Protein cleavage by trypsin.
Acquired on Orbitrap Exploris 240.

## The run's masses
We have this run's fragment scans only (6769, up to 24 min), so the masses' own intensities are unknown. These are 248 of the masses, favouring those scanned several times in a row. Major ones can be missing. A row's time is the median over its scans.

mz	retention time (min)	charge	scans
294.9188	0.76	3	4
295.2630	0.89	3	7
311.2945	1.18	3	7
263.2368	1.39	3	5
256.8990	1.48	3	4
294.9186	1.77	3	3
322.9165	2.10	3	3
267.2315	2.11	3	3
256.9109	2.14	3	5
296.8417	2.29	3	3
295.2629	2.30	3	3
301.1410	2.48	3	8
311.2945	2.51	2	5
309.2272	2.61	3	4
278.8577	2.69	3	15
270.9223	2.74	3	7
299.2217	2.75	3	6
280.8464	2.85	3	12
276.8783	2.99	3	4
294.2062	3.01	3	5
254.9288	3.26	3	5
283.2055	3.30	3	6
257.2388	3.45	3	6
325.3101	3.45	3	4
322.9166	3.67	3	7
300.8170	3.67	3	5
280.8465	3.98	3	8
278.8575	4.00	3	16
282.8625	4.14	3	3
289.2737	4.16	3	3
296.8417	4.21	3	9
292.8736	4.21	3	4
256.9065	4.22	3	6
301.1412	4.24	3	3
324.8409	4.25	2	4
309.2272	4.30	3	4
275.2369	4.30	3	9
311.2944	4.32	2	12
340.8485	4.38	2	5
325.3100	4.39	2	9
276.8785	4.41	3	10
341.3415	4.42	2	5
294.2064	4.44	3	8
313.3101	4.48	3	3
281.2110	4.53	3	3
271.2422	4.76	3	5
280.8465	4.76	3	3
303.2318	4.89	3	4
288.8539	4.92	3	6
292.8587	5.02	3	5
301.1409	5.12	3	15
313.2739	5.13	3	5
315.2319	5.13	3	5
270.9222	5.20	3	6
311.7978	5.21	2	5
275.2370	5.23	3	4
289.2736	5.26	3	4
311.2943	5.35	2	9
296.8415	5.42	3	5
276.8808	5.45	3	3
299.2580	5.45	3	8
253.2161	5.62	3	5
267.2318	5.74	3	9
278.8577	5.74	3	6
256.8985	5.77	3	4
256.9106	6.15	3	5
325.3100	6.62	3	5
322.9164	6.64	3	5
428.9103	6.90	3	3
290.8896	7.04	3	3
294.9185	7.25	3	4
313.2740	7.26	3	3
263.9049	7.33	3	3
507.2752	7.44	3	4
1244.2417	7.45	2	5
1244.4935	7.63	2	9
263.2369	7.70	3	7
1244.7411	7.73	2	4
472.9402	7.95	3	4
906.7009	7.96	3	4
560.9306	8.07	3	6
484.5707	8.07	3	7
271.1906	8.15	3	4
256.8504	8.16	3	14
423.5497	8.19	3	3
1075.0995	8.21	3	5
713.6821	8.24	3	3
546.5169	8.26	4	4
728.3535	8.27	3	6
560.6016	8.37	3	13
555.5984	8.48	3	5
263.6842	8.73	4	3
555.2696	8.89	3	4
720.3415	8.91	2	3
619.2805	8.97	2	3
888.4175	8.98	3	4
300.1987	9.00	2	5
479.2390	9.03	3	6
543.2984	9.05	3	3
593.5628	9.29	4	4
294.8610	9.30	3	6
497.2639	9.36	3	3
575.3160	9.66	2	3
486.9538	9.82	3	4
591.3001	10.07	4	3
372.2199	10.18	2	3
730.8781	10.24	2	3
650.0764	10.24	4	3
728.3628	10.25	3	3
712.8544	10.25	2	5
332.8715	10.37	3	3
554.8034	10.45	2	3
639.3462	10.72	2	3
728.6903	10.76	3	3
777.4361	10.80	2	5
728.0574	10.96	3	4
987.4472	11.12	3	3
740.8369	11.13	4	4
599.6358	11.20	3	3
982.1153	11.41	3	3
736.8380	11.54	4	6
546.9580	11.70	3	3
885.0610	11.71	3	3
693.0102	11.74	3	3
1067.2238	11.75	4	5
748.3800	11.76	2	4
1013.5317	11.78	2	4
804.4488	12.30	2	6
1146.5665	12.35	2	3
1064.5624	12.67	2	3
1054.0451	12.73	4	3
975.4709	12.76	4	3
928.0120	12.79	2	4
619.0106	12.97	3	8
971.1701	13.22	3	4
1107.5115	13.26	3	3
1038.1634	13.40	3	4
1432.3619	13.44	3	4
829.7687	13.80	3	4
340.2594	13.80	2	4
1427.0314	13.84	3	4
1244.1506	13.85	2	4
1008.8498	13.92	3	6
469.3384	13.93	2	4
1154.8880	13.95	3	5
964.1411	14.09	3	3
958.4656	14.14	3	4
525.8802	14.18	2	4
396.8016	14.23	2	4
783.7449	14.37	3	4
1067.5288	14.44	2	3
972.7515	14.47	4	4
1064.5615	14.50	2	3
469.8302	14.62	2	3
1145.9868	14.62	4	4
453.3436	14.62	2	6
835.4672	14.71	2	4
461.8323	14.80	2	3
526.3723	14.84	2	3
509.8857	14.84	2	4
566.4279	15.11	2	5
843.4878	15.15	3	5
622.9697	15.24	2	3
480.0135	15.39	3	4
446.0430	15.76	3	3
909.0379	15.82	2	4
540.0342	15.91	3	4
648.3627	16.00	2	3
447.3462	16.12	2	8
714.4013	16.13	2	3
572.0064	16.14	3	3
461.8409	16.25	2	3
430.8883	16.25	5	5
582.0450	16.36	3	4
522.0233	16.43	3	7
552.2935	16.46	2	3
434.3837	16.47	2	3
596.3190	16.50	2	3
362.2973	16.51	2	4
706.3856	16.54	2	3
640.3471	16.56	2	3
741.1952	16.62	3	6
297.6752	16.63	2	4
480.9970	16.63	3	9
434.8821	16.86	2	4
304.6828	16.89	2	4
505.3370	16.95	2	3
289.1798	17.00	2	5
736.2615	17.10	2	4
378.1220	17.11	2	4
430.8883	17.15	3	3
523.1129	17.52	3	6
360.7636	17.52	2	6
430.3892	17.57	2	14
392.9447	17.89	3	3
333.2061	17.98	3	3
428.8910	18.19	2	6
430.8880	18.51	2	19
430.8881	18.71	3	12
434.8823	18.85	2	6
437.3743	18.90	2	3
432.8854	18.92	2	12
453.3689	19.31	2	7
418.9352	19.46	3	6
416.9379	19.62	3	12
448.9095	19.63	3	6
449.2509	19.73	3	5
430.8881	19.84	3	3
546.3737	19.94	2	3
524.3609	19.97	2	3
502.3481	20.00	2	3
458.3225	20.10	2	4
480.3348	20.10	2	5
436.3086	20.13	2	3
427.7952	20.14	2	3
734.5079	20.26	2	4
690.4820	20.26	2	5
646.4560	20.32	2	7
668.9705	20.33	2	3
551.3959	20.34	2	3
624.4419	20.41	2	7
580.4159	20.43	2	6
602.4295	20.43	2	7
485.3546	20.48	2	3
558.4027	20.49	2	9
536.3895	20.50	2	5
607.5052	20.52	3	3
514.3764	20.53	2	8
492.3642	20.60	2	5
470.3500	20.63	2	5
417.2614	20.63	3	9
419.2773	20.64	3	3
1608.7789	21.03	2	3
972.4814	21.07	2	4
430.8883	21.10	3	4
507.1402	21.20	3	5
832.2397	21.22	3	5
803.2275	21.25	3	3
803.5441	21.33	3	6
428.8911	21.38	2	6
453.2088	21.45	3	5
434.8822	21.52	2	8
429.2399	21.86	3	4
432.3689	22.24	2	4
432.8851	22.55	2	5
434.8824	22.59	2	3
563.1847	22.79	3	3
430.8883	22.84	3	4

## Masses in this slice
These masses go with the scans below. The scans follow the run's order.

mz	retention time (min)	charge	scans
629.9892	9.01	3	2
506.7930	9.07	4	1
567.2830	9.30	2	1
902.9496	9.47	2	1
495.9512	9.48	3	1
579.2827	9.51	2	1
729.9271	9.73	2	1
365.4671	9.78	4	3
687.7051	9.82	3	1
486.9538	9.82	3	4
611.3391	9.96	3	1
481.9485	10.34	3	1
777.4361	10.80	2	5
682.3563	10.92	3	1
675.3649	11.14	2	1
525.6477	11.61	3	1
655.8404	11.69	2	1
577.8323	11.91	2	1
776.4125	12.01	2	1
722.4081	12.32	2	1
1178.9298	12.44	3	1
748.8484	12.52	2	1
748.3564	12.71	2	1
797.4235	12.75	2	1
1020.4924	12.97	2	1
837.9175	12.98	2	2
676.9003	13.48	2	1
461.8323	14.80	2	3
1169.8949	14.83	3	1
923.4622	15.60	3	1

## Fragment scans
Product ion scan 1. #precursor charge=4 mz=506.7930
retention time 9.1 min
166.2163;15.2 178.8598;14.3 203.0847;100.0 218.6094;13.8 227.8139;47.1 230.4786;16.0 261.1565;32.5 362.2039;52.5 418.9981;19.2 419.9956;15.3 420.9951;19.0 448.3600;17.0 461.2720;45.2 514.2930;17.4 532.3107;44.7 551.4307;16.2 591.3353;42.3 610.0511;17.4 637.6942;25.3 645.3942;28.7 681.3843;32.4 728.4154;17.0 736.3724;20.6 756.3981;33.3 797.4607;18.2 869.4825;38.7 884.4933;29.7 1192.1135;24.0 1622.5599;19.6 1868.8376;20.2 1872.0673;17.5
Match: LSDRVNAIKPSPTLAVTNK
Assignment confidence: 0.99
Fragment ions:
ion	m/z
y3	362.20
y4	461.27
y5	532.31
b11^2	591.34
b8	869.48
b7	756.40
y2	261.16
b13-H2O^2	681.38
y6	645.39
y18^3	637.69
y10^2	514.29

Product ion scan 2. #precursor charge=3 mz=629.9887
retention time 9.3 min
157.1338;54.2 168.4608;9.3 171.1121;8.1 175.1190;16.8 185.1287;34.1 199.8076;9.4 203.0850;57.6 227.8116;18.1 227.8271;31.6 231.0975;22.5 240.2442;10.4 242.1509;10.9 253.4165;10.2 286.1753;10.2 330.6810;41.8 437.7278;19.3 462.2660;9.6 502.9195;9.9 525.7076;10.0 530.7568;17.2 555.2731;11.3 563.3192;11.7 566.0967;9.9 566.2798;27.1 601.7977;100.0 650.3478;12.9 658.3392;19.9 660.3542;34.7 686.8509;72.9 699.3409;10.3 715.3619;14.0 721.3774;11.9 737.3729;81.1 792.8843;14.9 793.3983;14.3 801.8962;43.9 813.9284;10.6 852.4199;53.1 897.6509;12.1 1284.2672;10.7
Match: ALTETGIAAADVDGTGRGGR
Assignment confidence: 0.99
Fragment ions:
ion	m/z
y13^2	601.80
y16^2	737.37
y15^2	686.85
a2	157.13
y18^2	852.42
y17^2	801.90
y7^2	330.68
y7	660.35
b2	185.13
y12^2	566.28
TE internal	231.10
y14^2	658.34
y9^2	437.73
y11^2	530.76
y1	175.12
y17-H2O^2	792.88
b6-H2O	555.27
GIA internal	242.15
b3	286.18
GI internal	171.11

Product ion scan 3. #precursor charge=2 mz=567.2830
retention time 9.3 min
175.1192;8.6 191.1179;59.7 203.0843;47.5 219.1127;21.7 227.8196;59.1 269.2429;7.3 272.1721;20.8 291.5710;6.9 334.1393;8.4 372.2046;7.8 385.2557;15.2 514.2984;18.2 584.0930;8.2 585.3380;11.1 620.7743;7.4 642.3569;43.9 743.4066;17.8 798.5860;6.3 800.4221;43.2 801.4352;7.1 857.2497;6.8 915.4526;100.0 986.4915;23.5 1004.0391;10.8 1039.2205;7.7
Match: FADGTGAEIPR
Assignment confidence: 0.99
Fragment ions:
ion	m/z
y9	915.45
a2	191.12
y6	642.36
y8	800.42
y10	986.49
b2	219.11
y2	272.17
y4	514.30
y7	743.41
y3	385.26
y5	585.34
y1	175.12
b3	334.14
y7^2	372.20

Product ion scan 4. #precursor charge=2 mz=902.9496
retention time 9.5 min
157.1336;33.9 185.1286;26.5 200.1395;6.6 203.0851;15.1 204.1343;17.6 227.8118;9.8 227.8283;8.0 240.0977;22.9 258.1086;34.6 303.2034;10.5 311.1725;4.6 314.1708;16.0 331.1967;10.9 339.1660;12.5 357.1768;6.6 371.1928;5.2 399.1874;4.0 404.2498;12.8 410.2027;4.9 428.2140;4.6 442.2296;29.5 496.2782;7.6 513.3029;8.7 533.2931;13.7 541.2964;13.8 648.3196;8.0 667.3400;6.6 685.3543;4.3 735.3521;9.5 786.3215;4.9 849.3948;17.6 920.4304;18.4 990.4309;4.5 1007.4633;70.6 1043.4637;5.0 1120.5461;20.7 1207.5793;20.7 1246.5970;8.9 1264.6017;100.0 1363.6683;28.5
Match: AIEQVGSISANSDETVGK
Assignment confidence: 0.99
Fragment ions:
ion	m/z
y13	1264.60
y10	1007.46
EQ internal	258.11
a2	157.13
b4	442.23
y14	1363.67
b2	185.13
EQ-H2O internal	240.10
y12	1207.58
y11	1120.55
y9	920.43
y8	849.39
y2	204.13
b3	314.17
b5	541.30
y5	533.29
y4	404.25
EQV-H2O internal	339.17
y3	303.20
y7	735.35
y13-H2O	1246.60
a5	513.30
y6	648.32
b7-H2O	667.34
EQV internal	357.18
IEQ internal	371.19
y10-NH3	990.43
b7	685.35

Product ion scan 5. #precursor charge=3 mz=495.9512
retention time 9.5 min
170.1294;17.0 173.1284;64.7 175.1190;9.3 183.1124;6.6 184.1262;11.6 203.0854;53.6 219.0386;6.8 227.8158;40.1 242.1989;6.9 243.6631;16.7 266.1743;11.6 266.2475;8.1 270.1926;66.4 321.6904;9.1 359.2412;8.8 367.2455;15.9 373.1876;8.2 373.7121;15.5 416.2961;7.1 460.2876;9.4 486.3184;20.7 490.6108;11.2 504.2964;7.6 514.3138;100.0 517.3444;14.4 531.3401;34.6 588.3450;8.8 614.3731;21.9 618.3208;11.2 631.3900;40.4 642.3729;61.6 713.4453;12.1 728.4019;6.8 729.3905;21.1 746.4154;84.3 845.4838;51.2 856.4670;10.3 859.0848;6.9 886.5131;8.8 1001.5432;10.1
Match: SIVGKDANLQTLAR
Assignment confidence: 0.90
Fragment ions:
ion	m/z
a2	173.13
y9	1001.54
y4	460.29
y1	175.12
y8	886.51
y5	588.35
y3	359.24
b2-H2O	183.11

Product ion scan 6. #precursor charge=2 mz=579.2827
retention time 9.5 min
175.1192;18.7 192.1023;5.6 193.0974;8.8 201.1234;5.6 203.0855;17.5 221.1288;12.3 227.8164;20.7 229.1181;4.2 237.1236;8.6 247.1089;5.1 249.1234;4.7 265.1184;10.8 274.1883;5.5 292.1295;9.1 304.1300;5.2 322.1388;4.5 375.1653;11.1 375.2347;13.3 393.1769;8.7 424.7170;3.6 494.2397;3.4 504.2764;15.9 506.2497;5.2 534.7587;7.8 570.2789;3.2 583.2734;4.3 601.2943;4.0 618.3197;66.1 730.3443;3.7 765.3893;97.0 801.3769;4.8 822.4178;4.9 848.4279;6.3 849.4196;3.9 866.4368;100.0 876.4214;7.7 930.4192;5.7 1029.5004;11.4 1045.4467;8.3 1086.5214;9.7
Match: AGYTFNETVR
Assignment confidence: 0.99
Fragment ions:
ion	m/z
y7	866.44
y6	765.39
y5	618.32
y1	175.12
y4	504.28
y3	375.23
TF-CO internal	221.13
y8	1029.50
b4-H2O	375.17
YT internal	265.12
y9	1086.52
b3	292.13
b4	393.18
YT-CO internal	237.12
y9-H2O^2	534.76
y7-H2O	848.43
TV internal	201.12
y2	274.19
GYT-H2O internal	304.13
y8-H2O^2	506.25
YT-H2O internal	247.11
TF internal	249.12
GYT internal	322.14
y5-NH3	601.29
y7-H2O^2	424.72
parent-H2O^2	570.28

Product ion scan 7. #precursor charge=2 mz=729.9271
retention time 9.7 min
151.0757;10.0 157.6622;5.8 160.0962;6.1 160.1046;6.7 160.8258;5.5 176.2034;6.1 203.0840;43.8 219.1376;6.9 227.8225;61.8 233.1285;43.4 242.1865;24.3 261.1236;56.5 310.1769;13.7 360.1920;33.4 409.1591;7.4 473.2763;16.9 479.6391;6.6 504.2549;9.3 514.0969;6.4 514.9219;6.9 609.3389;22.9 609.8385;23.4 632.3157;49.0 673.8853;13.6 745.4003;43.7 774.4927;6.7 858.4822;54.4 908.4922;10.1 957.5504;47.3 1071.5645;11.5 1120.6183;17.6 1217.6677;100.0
Match: IKPYVLLGAGHYK
Assignment confidence: 0.99
Fragment ions:
ion	m/z
y11	1217.67
PY internal	261.12
y8	858.48
y6	632.32
y9	957.55
y7	745.40
PY-CO internal	233.13
PYV internal	360.19
b2	242.19
y11^2+i	609.84
y11^2	609.34
y10	1120.62
PYVL internal	473.28
y2	310.18
y4	504.25

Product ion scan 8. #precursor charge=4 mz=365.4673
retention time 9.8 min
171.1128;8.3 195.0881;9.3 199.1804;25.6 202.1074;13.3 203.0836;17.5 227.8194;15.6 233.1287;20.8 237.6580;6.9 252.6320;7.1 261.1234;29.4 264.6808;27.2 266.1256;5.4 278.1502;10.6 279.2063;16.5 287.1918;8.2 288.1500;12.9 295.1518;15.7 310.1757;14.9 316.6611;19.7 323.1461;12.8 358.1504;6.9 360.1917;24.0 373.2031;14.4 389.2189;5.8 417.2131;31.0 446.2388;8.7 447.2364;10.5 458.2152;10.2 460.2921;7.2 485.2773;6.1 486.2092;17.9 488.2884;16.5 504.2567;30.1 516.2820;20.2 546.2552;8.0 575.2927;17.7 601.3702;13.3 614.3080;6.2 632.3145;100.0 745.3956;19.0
Same neutral mass as scan 7, in a different charge state and at about the same time. Recurring here: that scan's y2, y4, y6 and y7.
Match: IKPYVLLGAGHYK
Assignment confidence: 0.99
Fragment ions:
ion	m/z
y6	632.31
y4	504.26
PYV internal	360.19
y6^2	316.66
y7	745.40
y5	575.29
KPYV internal	488.29
y2	310.18
y7^2	373.20
b5	601.37
y5^2	288.15
GAGH internal	323.15
y3	447.24
y4^2	252.63
GHY internal	358.15
b4-NH3	485.28
KPY internal	389.22
AGH internal	266.13

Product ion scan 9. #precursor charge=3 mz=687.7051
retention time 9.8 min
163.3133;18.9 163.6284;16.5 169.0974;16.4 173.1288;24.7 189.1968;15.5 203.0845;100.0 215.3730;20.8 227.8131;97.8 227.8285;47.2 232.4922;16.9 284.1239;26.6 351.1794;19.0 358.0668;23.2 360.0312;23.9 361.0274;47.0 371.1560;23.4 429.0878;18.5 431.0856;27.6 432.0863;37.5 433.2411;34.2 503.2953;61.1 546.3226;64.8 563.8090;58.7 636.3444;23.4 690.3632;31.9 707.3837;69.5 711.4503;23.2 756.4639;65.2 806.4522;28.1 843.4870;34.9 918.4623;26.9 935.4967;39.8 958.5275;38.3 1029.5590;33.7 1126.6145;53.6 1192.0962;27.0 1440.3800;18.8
Match: QAIHSVAVEPADSPIIGQTK
Assignment confidence: 0.99
Fragment ions:
ion	m/z
b7	707.38
y7	756.46
y5	546.32
y11^2	563.81
y11	1126.61
b9	935.50
y9	958.53
y8	843.49
y4	433.24
y10	1029.56
b7-NH3	690.36
b8	806.45
b9-NH3	918.46
PAD internal	284.12
PADS internal	371.16
b6	636.34
PA internal	169.10

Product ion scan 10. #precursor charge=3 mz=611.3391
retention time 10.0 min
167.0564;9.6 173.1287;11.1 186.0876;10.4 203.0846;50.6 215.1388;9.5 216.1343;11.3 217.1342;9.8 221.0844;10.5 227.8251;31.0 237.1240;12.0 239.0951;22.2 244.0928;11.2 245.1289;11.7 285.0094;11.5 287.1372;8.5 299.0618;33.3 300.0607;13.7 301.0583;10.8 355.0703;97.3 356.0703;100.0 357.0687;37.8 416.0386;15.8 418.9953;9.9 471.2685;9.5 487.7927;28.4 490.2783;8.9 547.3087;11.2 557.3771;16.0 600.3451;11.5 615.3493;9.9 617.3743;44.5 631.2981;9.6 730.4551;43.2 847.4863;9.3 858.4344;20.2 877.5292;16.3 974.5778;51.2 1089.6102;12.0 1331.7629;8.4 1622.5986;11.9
Match: SKGQTLQDPFLNSLRK
Assignment confidence: 0.90
Fragment ions:
ion	m/z
y8	974.58
y5	617.37
y6	730.46
y8^2	487.79
b8	858.43
y7	877.53
y9	1089.61
y5-NH3	600.35
b2	216.13
b6	615.35
NSLR internal	471.27
GQT internal	287.14

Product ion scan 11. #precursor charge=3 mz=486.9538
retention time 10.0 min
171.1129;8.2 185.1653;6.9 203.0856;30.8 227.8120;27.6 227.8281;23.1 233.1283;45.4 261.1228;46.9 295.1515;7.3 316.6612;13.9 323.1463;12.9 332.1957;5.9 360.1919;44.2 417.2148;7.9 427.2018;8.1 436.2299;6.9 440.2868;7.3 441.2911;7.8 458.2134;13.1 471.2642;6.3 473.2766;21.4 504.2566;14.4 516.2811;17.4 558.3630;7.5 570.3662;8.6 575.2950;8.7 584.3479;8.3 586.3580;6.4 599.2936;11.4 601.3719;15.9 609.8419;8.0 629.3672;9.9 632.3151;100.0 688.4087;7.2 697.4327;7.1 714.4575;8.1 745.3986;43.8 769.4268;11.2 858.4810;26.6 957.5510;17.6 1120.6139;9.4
The same neutral mass as scan 7, in a different charge state and at about the same time. Recurring here: scan 7's y4, y6, y7, y8, y9 and y10.
Match: IKPYVLLGAGHYK
Assignment confidence: 0.99
Fragment ions:
ion	m/z
y6	632.32
PYV internal	360.19
y7	745.40
y8	858.48
PYVL internal	473.28
y9	957.55
b5	601.37
y4	504.26
y6^2	316.66
GAGH internal	323.15
y10	1120.61
y5	575.30
b5-NH3	584.35
b6	714.46
b6-NH3	697.43
PYVLL internal	586.36

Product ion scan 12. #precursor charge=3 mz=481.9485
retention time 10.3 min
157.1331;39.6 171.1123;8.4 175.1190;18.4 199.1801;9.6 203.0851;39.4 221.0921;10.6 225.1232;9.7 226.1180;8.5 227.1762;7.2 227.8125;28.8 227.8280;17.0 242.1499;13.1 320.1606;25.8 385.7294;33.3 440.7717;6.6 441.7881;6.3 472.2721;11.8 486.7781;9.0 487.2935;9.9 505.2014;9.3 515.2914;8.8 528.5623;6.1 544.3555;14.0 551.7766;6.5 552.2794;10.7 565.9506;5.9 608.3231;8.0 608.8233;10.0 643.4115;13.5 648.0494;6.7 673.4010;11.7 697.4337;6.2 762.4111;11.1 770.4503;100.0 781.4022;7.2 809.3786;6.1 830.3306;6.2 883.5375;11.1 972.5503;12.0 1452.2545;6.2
Match: LQYGVIPELQKR
Assignment confidence: 0.99
Fragment ions:
ion	m/z
y6	770.45
y6^2	385.73
YGV internal	320.16
y1	175.12
y4	544.36
b2	242.15
y5	673.40
y7	883.54
b2-NH3	225.12

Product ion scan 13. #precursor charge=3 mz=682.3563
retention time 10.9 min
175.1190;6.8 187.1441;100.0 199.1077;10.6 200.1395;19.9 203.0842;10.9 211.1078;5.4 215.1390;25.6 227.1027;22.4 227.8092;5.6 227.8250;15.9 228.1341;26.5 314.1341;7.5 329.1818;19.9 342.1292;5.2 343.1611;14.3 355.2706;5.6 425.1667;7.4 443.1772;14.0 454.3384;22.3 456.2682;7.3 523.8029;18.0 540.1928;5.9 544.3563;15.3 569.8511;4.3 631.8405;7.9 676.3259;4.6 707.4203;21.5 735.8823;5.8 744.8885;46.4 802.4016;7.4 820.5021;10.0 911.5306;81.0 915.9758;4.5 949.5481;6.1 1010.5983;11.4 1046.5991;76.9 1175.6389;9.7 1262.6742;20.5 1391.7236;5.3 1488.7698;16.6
Match: TINLDPESEPEIYGAIKR
Assignment confidence: 0.99
Fragment ions:
ion	m/z
a2	187.14
y9	1046.60
y13^2	744.89
IN internal	228.13
b2	215.14
PE internal	227.10
y6	707.42
y11	1262.67
b3	329.18
y3-NH3^2	200.14
y9^2	523.80
y13	1488.77
y5	544.36
NLD internal	343.16
PESE internal	443.18
PE-CO internal	199.11
y7	820.50
y10	1175.64
y11^2	631.84
PES internal	314.13
y14^2	802.40
y1	175.12
y8	949.55
y13-H2O^2	735.88
y12	1391.72
DPE internal	342.13

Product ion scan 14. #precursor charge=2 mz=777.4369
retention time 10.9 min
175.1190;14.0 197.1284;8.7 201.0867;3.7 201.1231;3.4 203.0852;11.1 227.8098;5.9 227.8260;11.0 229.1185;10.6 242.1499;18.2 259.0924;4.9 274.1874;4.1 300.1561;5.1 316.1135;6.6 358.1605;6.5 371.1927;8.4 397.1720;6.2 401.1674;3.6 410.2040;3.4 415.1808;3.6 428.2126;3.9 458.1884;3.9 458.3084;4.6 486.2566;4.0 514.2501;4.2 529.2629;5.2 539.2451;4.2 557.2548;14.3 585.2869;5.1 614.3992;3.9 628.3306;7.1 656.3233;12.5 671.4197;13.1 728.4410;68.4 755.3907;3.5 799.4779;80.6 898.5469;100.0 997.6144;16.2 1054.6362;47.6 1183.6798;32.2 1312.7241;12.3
Match: AAVEEGVVAGGGVALVR
Assignment confidence: 0.99
Fragment ions:
ion	m/z
y10	898.55
y9	799.48
y8	728.44
y12	1054.64
y13	1183.68
b3	242.15
y11	997.61
b6	557.25
y1	175.12
y7	671.42
b7	656.32
y14	1312.72
VE internal	229.12
b4	371.19
a7	628.33
EEG internal	316.11
VEE internal	358.16
a6	529.26
AVE internal	300.16
EE internal	259.09
y4	458.31
b6-H2O	539.25
y2	274.19
y6	614.40
VEEG internal	415.18
b8	755.39
VE-CO internal	201.12

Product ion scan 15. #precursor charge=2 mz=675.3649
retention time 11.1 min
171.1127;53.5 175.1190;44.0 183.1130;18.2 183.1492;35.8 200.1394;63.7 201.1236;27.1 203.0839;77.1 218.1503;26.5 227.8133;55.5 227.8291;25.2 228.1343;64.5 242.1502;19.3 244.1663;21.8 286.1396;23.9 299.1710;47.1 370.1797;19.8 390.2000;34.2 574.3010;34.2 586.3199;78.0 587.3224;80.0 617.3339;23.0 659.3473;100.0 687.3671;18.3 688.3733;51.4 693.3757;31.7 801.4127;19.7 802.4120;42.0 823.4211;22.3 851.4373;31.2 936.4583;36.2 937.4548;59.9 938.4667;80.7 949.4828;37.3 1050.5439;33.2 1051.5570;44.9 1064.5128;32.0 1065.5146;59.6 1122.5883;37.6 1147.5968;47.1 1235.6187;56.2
Match: NLALSYASAIGGGR
Assignment confidence: 0.99
Fragment ions:
ion	m/z
y10	938.47
b2	228.13
a2	200.14
y8	688.37
b3	299.17
y11	1051.56
y1	175.12
b8-H2O	802.41
y12	1122.59
y9	851.44
y7	617.33
AIG internal	242.15
Likely co-fragmented peptide: IGLDFNTPVGDAK [z=2] - b2 171.11, y2 218.15, y4 390.20, y6 586.32, y7 687.37, y8 801.41

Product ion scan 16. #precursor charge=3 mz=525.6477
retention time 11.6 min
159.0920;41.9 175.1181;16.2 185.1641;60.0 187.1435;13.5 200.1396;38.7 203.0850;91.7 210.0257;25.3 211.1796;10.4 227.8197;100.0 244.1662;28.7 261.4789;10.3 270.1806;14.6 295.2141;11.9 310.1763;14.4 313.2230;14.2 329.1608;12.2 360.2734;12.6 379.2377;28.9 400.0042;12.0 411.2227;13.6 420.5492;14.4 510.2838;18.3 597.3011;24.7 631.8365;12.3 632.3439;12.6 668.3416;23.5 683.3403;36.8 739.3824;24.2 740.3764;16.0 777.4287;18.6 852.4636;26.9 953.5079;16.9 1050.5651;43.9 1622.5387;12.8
Match: LVAKIPTLAAWTYK
Assignment confidence: 0.99
Fragment ions:
ion	m/z
a2	185.16
y9	1050.57
Imm-W	159.09
y7	852.46
y4	597.30
y6	739.38
y5	668.34
y8	953.51
y2	310.18
AKI internal	313.22
y3	411.22
AAW internal	329.16

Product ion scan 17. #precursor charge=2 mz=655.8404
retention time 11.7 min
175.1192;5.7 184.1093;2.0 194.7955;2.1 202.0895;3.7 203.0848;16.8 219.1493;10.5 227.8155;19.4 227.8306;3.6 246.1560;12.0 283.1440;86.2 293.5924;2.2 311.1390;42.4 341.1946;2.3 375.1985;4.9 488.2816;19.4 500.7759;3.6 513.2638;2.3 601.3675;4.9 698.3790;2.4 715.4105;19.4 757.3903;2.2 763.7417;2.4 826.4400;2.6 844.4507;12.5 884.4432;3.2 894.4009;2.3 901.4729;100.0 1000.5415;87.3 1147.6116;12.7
Match: YFVGENILEAR
Assignment confidence: 0.99
Fragment ions:
ion	m/z
y8	901.47
y9	1000.54
a2	283.14
b2	311.14
y4	488.28
y6	715.41
y10	1147.61
y7	844.45
y2	246.16
y1	175.12
y5	601.37
y3	375.20
y9^2	500.78
y8-NH3	884.44
y7-H2O	826.44
y6-NH3	698.38

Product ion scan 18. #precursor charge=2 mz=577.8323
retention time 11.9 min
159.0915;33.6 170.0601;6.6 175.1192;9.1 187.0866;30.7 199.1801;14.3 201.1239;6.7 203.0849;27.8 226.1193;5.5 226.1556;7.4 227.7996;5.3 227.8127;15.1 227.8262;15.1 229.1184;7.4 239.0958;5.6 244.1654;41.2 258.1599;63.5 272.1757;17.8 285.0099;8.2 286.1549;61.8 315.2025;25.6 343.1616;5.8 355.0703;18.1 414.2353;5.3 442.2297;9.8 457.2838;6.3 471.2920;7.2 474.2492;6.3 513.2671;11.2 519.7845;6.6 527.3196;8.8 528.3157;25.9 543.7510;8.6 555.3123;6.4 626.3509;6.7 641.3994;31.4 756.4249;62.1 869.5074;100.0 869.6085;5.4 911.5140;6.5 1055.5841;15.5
Match: VWLDLGGVAPK
Assignment confidence: 0.99
Fragment ions:
ion	m/z
y9	869.51
a2	258.16
y8	756.42
b2	286.15
y2	244.17
Imm-W	159.09
y7	641.40
y6	528.32
y3	315.20
y10	1055.58
LD internal	229.12
y2-H2O	226.16
y5	471.29
LD-CO internal	201.12
y10-NH3^2	519.78
DLGG internal	343.16

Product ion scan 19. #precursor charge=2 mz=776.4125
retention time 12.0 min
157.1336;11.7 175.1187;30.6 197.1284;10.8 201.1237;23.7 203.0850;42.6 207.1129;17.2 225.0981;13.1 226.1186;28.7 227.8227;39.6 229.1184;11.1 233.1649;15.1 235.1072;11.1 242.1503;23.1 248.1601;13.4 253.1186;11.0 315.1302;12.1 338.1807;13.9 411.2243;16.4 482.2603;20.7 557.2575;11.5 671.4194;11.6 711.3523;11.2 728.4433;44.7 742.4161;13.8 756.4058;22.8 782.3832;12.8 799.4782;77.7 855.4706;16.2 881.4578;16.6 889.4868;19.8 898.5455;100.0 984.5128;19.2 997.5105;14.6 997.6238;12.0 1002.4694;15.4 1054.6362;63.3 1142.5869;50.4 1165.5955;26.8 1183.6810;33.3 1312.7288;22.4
Match: LAPQSAEVFSYLAR
Assignment confidence: 0.90
Fragment ions:
ion	m/z
y10	1142.59
y1	175.12
y6	756.41
y8	984.51
y7	855.47
a2	157.13
y13-NH3^2	711.35

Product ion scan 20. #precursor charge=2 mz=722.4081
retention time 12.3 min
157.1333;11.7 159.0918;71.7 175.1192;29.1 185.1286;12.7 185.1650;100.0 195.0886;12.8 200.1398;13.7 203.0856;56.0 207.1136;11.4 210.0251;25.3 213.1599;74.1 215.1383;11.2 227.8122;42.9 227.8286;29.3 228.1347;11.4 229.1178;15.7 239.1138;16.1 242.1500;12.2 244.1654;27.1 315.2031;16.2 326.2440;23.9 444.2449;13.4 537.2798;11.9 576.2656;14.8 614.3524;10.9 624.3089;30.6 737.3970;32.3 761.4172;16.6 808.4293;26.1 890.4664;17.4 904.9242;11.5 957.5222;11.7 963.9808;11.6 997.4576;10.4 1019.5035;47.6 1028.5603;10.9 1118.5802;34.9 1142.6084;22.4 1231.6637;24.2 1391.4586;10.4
Match: LVLVEEFAVEAPK
Assignment confidence: 0.99
Fragment ions:
ion	m/z
a2	185.17
b2	213.16
y9	1019.50
y10	1118.58
y2	244.17
y11	1231.66
b3	326.24
y8	890.47
y7	761.42
y3	315.20
VE internal	229.12
y4	444.24
y6	614.35

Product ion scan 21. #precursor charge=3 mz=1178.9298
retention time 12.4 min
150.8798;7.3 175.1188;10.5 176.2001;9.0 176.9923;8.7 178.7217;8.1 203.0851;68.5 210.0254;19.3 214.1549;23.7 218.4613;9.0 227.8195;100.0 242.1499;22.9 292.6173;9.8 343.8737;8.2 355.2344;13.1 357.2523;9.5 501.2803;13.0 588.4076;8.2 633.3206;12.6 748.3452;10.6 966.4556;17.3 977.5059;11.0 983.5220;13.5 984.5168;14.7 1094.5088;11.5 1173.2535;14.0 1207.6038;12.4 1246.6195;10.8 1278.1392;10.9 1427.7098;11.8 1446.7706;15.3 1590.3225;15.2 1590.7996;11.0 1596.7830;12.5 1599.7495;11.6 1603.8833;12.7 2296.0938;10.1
Match: QIIVNNGQIDTVSGAEQKADFVLQFADSDQGVK
Assignment confidence: 0.90
Fragment ions:
ion	m/z
a2	214.15
b2	242.15
y9	966.46
parent-NH3^3	1173.25
b3	355.23
y6	633.32
y11	1207.60
y10	1094.51
y30^2	1590.80
y24^2	1278.14
y7	748.35

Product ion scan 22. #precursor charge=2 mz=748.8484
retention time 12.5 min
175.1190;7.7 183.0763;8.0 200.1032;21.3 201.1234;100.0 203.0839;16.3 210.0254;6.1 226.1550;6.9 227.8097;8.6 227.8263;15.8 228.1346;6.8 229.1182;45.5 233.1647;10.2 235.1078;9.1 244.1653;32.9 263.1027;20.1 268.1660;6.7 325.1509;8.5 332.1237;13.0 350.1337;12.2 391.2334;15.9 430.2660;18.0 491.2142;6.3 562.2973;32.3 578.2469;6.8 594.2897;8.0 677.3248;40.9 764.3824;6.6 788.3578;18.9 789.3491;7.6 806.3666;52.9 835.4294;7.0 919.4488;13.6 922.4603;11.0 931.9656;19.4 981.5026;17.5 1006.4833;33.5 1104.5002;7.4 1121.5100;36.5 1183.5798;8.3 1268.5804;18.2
Match: DLFDSIEN[+0.9840]GNFPK
Assignment confidence: 0.98
Fragment ions:
ion	m/z
a2	201.12
y7	806.37
b2	229.12
y6	677.32
y10	1121.51
y9	1006.48
y2	244.17
y5	562.30
FD internal	263.10
y7-H2O	788.36
y11	1268.58
y3	391.23
y8	919.45
FDS-H2O internal	332.12
FDS internal	350.13
FD-CO internal	235.11
y2-H2O	226.16
b5	578.25
b4	491.21

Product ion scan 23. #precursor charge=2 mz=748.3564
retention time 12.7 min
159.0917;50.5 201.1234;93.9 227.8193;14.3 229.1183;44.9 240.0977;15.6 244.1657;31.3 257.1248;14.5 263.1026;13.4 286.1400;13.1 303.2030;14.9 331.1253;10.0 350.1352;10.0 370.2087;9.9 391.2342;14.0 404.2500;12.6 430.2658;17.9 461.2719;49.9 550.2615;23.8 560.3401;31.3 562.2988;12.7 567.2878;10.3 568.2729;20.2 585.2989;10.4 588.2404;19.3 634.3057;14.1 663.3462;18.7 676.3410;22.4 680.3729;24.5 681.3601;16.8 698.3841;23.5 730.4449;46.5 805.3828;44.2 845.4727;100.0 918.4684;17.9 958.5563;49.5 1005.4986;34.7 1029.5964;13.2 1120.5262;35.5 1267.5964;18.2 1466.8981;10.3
Against scan 22, this peptide measures about 0.98 Da lighter. Shared peaks include scan 22's b2, y2, y3 and y5. Moved by the same mass: that scan's y6 to 676.34, y7 to 805.38, y8 to 918.47, y9 to 1005.50, y10 to 1120.53.
Match: DLFDSIENGNFPK
Assignment confidence: 0.99
Fragment ions:
ion	m/z
a2	201.12
b2	229.12
y7	805.38
y10	1120.53
y9	1005.50
y2	244.17
y6	676.34
y11	1267.60
y8	918.47
y11^2	634.31
y3	391.23
y5	562.30
FDS internal	350.14
Likely co-fragmented peptide: QQLNTIWTDNAIDGLVGTGVK [z=3] - b2 257.12, y3 303.20, b3 370.21, y4 404.25, y5 461.27, y6 560.34, b5 585.30, b6 698.38, y8 730.44, y9 845.47, y10 958.56, y11 1029.60

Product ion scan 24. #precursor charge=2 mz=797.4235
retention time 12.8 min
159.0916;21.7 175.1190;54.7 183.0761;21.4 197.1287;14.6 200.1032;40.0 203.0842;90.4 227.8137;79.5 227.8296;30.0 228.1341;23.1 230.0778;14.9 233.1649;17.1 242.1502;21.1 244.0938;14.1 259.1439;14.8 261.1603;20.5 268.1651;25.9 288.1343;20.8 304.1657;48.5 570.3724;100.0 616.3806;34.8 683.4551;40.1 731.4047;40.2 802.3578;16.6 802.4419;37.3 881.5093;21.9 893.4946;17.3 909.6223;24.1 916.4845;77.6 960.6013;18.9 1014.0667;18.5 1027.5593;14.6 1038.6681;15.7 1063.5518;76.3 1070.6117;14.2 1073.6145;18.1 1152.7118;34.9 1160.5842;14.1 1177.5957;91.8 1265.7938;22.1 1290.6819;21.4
Match: GVFLNFNADSLQLR
Assignment confidence: 0.99
Fragment ions:
ion	m/z
y10	1177.60
y8	916.48
y9	1063.55
y1	175.12
b3	304.17
y6	731.40
y7	802.44
y5	616.38
y11	1290.68
b11-H2O	1160.58

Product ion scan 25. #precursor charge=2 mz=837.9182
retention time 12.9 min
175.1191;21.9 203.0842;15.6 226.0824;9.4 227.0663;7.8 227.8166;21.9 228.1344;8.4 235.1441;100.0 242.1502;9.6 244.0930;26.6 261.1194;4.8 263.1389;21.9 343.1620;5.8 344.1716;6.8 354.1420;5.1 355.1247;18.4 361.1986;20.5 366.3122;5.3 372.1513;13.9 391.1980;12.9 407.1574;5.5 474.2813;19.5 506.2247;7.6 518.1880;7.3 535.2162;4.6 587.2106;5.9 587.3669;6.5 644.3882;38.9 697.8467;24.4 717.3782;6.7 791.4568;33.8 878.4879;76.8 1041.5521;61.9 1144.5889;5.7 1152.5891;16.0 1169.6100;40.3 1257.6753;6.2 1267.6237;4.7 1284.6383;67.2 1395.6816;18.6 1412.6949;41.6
Match: YVQDQYSFGLLWR
Assignment confidence: 0.99
Fragment ions:
ion	m/z
a2	235.14
y7	878.49
y10	1284.64
y8	1041.55
y11	1412.69
y9	1169.61
y5	644.39
y6	791.46
QD internal	244.09
y11-H2O^2	697.85
y1	175.12
b2	263.14
y2	361.20
y3	474.28
y11-NH3	1395.68
y9-NH3	1152.59
QDQ internal	372.15
b3	391.20
VQ internal	228.13
b4	506.22
y2-NH3	344.17
y4	587.37
VQD internal	343.16
DQY internal	407.16
QDQY internal	535.22

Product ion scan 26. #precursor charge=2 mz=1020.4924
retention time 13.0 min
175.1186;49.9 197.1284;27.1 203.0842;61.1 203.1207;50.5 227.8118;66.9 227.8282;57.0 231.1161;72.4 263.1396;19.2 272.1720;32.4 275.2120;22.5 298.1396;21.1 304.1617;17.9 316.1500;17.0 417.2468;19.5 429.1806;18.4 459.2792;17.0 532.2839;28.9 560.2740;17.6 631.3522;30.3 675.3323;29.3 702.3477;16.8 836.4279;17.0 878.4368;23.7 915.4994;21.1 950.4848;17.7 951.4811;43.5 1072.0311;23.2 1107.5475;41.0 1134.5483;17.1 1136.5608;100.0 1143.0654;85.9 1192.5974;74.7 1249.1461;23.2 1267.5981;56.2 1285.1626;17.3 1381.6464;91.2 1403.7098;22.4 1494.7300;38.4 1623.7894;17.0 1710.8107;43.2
Match: VMVSELNMGQYLEEIER
Assignment confidence: 0.99
Fragment ions:
ion	m/z
y9	1136.56
y11	1381.65
b2	231.12
y10	1267.60
a2	203.12
y1	175.12
y7	951.48
y14	1710.81
y12	1494.73
y5	675.33
VSE-H2O internal	298.14
y3	417.25
y2	304.16
y9-NH3^2	560.27
VSE internal	316.15

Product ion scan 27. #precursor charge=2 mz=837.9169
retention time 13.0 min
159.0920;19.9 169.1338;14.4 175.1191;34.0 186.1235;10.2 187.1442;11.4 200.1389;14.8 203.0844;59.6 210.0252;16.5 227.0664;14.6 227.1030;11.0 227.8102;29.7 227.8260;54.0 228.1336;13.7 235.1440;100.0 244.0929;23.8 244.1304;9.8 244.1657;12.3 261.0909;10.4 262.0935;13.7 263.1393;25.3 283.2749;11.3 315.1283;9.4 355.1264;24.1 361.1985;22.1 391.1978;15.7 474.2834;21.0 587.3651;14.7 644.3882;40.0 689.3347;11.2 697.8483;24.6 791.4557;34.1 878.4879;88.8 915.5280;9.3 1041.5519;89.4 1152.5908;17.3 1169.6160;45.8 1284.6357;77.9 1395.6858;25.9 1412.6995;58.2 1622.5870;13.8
Same precursor as scan 25 and at about the same time. The peaks in common include that scan's y4, y5, y6, y7, y8, y9, y10 and y11.
Match: YVQDQYSFGLLWR
Assignment confidence: 0.99
Fragment ions:
ion	m/z
a2	235.14
y8	1041.55
y7	878.49
y10	1284.64
y11	1412.70
y9	1169.62
y5	644.39
y6	791.46
y1	175.12
b2	263.14
y11-H2O^2	697.85
QD internal	244.09
y2	361.20
y3	474.28
Imm-W	159.09
y9-NH3	1152.59
b3	391.20
VQ-CO internal	200.14
y4	587.37
VQ internal	228.13

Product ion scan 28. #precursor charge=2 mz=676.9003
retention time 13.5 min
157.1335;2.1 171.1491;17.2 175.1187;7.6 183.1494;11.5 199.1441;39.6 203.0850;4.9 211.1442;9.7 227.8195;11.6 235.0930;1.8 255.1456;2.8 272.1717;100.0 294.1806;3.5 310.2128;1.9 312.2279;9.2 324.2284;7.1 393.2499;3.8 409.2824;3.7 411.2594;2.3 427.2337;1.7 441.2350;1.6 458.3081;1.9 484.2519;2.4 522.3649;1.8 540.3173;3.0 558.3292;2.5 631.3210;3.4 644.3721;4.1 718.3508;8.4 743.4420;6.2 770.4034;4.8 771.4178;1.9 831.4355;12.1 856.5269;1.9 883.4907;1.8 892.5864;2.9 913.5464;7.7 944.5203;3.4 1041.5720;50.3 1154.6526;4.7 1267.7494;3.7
Match: unidentified

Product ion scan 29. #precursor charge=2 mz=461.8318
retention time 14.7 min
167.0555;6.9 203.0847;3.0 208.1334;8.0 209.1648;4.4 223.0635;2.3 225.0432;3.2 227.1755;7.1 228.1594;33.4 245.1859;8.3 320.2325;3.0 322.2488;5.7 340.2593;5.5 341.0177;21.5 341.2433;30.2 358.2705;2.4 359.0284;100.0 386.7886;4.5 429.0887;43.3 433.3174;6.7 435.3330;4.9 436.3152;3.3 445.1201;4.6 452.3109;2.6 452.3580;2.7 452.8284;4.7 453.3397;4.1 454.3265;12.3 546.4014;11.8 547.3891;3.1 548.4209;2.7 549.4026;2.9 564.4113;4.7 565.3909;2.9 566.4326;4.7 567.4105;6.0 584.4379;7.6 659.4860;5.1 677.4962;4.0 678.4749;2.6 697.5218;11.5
Match: none found

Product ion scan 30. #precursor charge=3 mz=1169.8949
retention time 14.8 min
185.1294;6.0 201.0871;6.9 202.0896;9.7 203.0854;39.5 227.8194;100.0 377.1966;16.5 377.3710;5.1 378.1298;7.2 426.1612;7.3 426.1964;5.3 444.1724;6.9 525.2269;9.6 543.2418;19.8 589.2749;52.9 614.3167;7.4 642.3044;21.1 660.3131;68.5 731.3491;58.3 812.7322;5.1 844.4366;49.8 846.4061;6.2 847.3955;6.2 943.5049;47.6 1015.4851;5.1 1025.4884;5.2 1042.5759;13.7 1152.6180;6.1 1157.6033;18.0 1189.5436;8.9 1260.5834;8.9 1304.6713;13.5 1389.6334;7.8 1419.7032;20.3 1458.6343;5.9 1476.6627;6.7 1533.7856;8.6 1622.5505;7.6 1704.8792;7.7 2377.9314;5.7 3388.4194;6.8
Match: AEGADVVGFDDLAESIQAGNLDFDVVIAAPDAM[+15.9949]R
Assignment confidence: 0.80
Competing matches: AEGADVVGFDDLAESIQAGNLDFDVVIAAP[+15.9949]DAMR, 0.10
The fragments leave the site open.
Fragment ions, taking the likeliest candidate:
ion	m/z
b7	642.30
b6	543.24
b6-H2O	525.23
b13	1260.58
b12	1189.54
b14	1389.63
a7	614.32
b5-H2O	426.16
b5	444.17
b2	201.09
b15	1476.66
b9	846.41
b15-H2O	1458.63

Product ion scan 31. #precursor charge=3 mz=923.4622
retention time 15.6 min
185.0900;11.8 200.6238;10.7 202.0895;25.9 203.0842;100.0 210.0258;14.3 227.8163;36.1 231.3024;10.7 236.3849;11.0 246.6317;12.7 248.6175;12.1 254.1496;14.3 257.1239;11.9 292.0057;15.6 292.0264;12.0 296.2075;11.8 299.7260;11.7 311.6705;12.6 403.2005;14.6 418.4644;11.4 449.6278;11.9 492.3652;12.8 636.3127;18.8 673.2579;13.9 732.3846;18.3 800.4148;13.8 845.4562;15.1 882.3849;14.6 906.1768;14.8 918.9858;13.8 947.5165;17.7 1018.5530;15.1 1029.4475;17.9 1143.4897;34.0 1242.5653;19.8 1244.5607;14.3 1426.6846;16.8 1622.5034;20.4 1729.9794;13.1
Match: ASIYNAVPLEGVQALVNFMDDFAQR
Assignment confidence: 0.90
Fragment ions:
ion	m/z
y9	1143.49
y10	1242.57
y5	636.31
y8	1029.45
y12	1426.68
y7	882.38
b3-H2O	254.15

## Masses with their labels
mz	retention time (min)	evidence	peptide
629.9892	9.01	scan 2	ALTETGIAAADVDGTGRGGR
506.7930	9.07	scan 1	LSDRVNAIKPSPTLAVTNK
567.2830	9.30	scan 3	FADGTGAEIPR
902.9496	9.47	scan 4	AIEQVGSISANSDETVGK
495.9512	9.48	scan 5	SIVGKDANLQTLAR
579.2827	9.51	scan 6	AGYTFNETVR
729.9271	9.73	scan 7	IKPYVLLGAGHYK
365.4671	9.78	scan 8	IKPYVLLGAGHYK
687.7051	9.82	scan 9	QAIHSVAVEPADSPIIGQTK
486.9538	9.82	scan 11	IKPYVLLGAGHYK
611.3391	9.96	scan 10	SKGQTLQDPFLNSLRK
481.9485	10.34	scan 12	LQYGVIPELQKR
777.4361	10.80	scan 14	AAVEEGVVAGGGVALVR
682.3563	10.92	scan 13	TINLDPESEPEIYGAIKR
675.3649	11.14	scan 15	NLALSYASAIGGGR
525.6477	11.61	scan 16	LVAKIPTLAAWTYK
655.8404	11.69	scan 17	YFVGENILEAR
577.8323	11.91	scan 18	VWLDLGGVAPK
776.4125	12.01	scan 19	LAPQSAEVFSYLAR
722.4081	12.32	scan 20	LVLVEEFAVEAPK
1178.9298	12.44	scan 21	QIIVNNGQIDTVSGAEQKADFVLQFADSDQGVK
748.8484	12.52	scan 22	DLFDSIEN[+0.9840]GNFPK
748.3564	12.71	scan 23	DLFDSIENGNFPK
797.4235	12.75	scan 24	GVFLNFNADSLQLR
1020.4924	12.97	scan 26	VMVSELNMGQYLEEIER
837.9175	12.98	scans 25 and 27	YVQDQYSFGLLWR
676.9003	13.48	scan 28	unknown
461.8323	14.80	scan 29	unknown
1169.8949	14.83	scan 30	AEGADVVGFDDLAESIQAGNLDFDVVIAAPDAM[+15.9949]R (site uncertain)
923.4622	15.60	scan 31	ASIYNAVPLEGVQALVNFMDDFAQR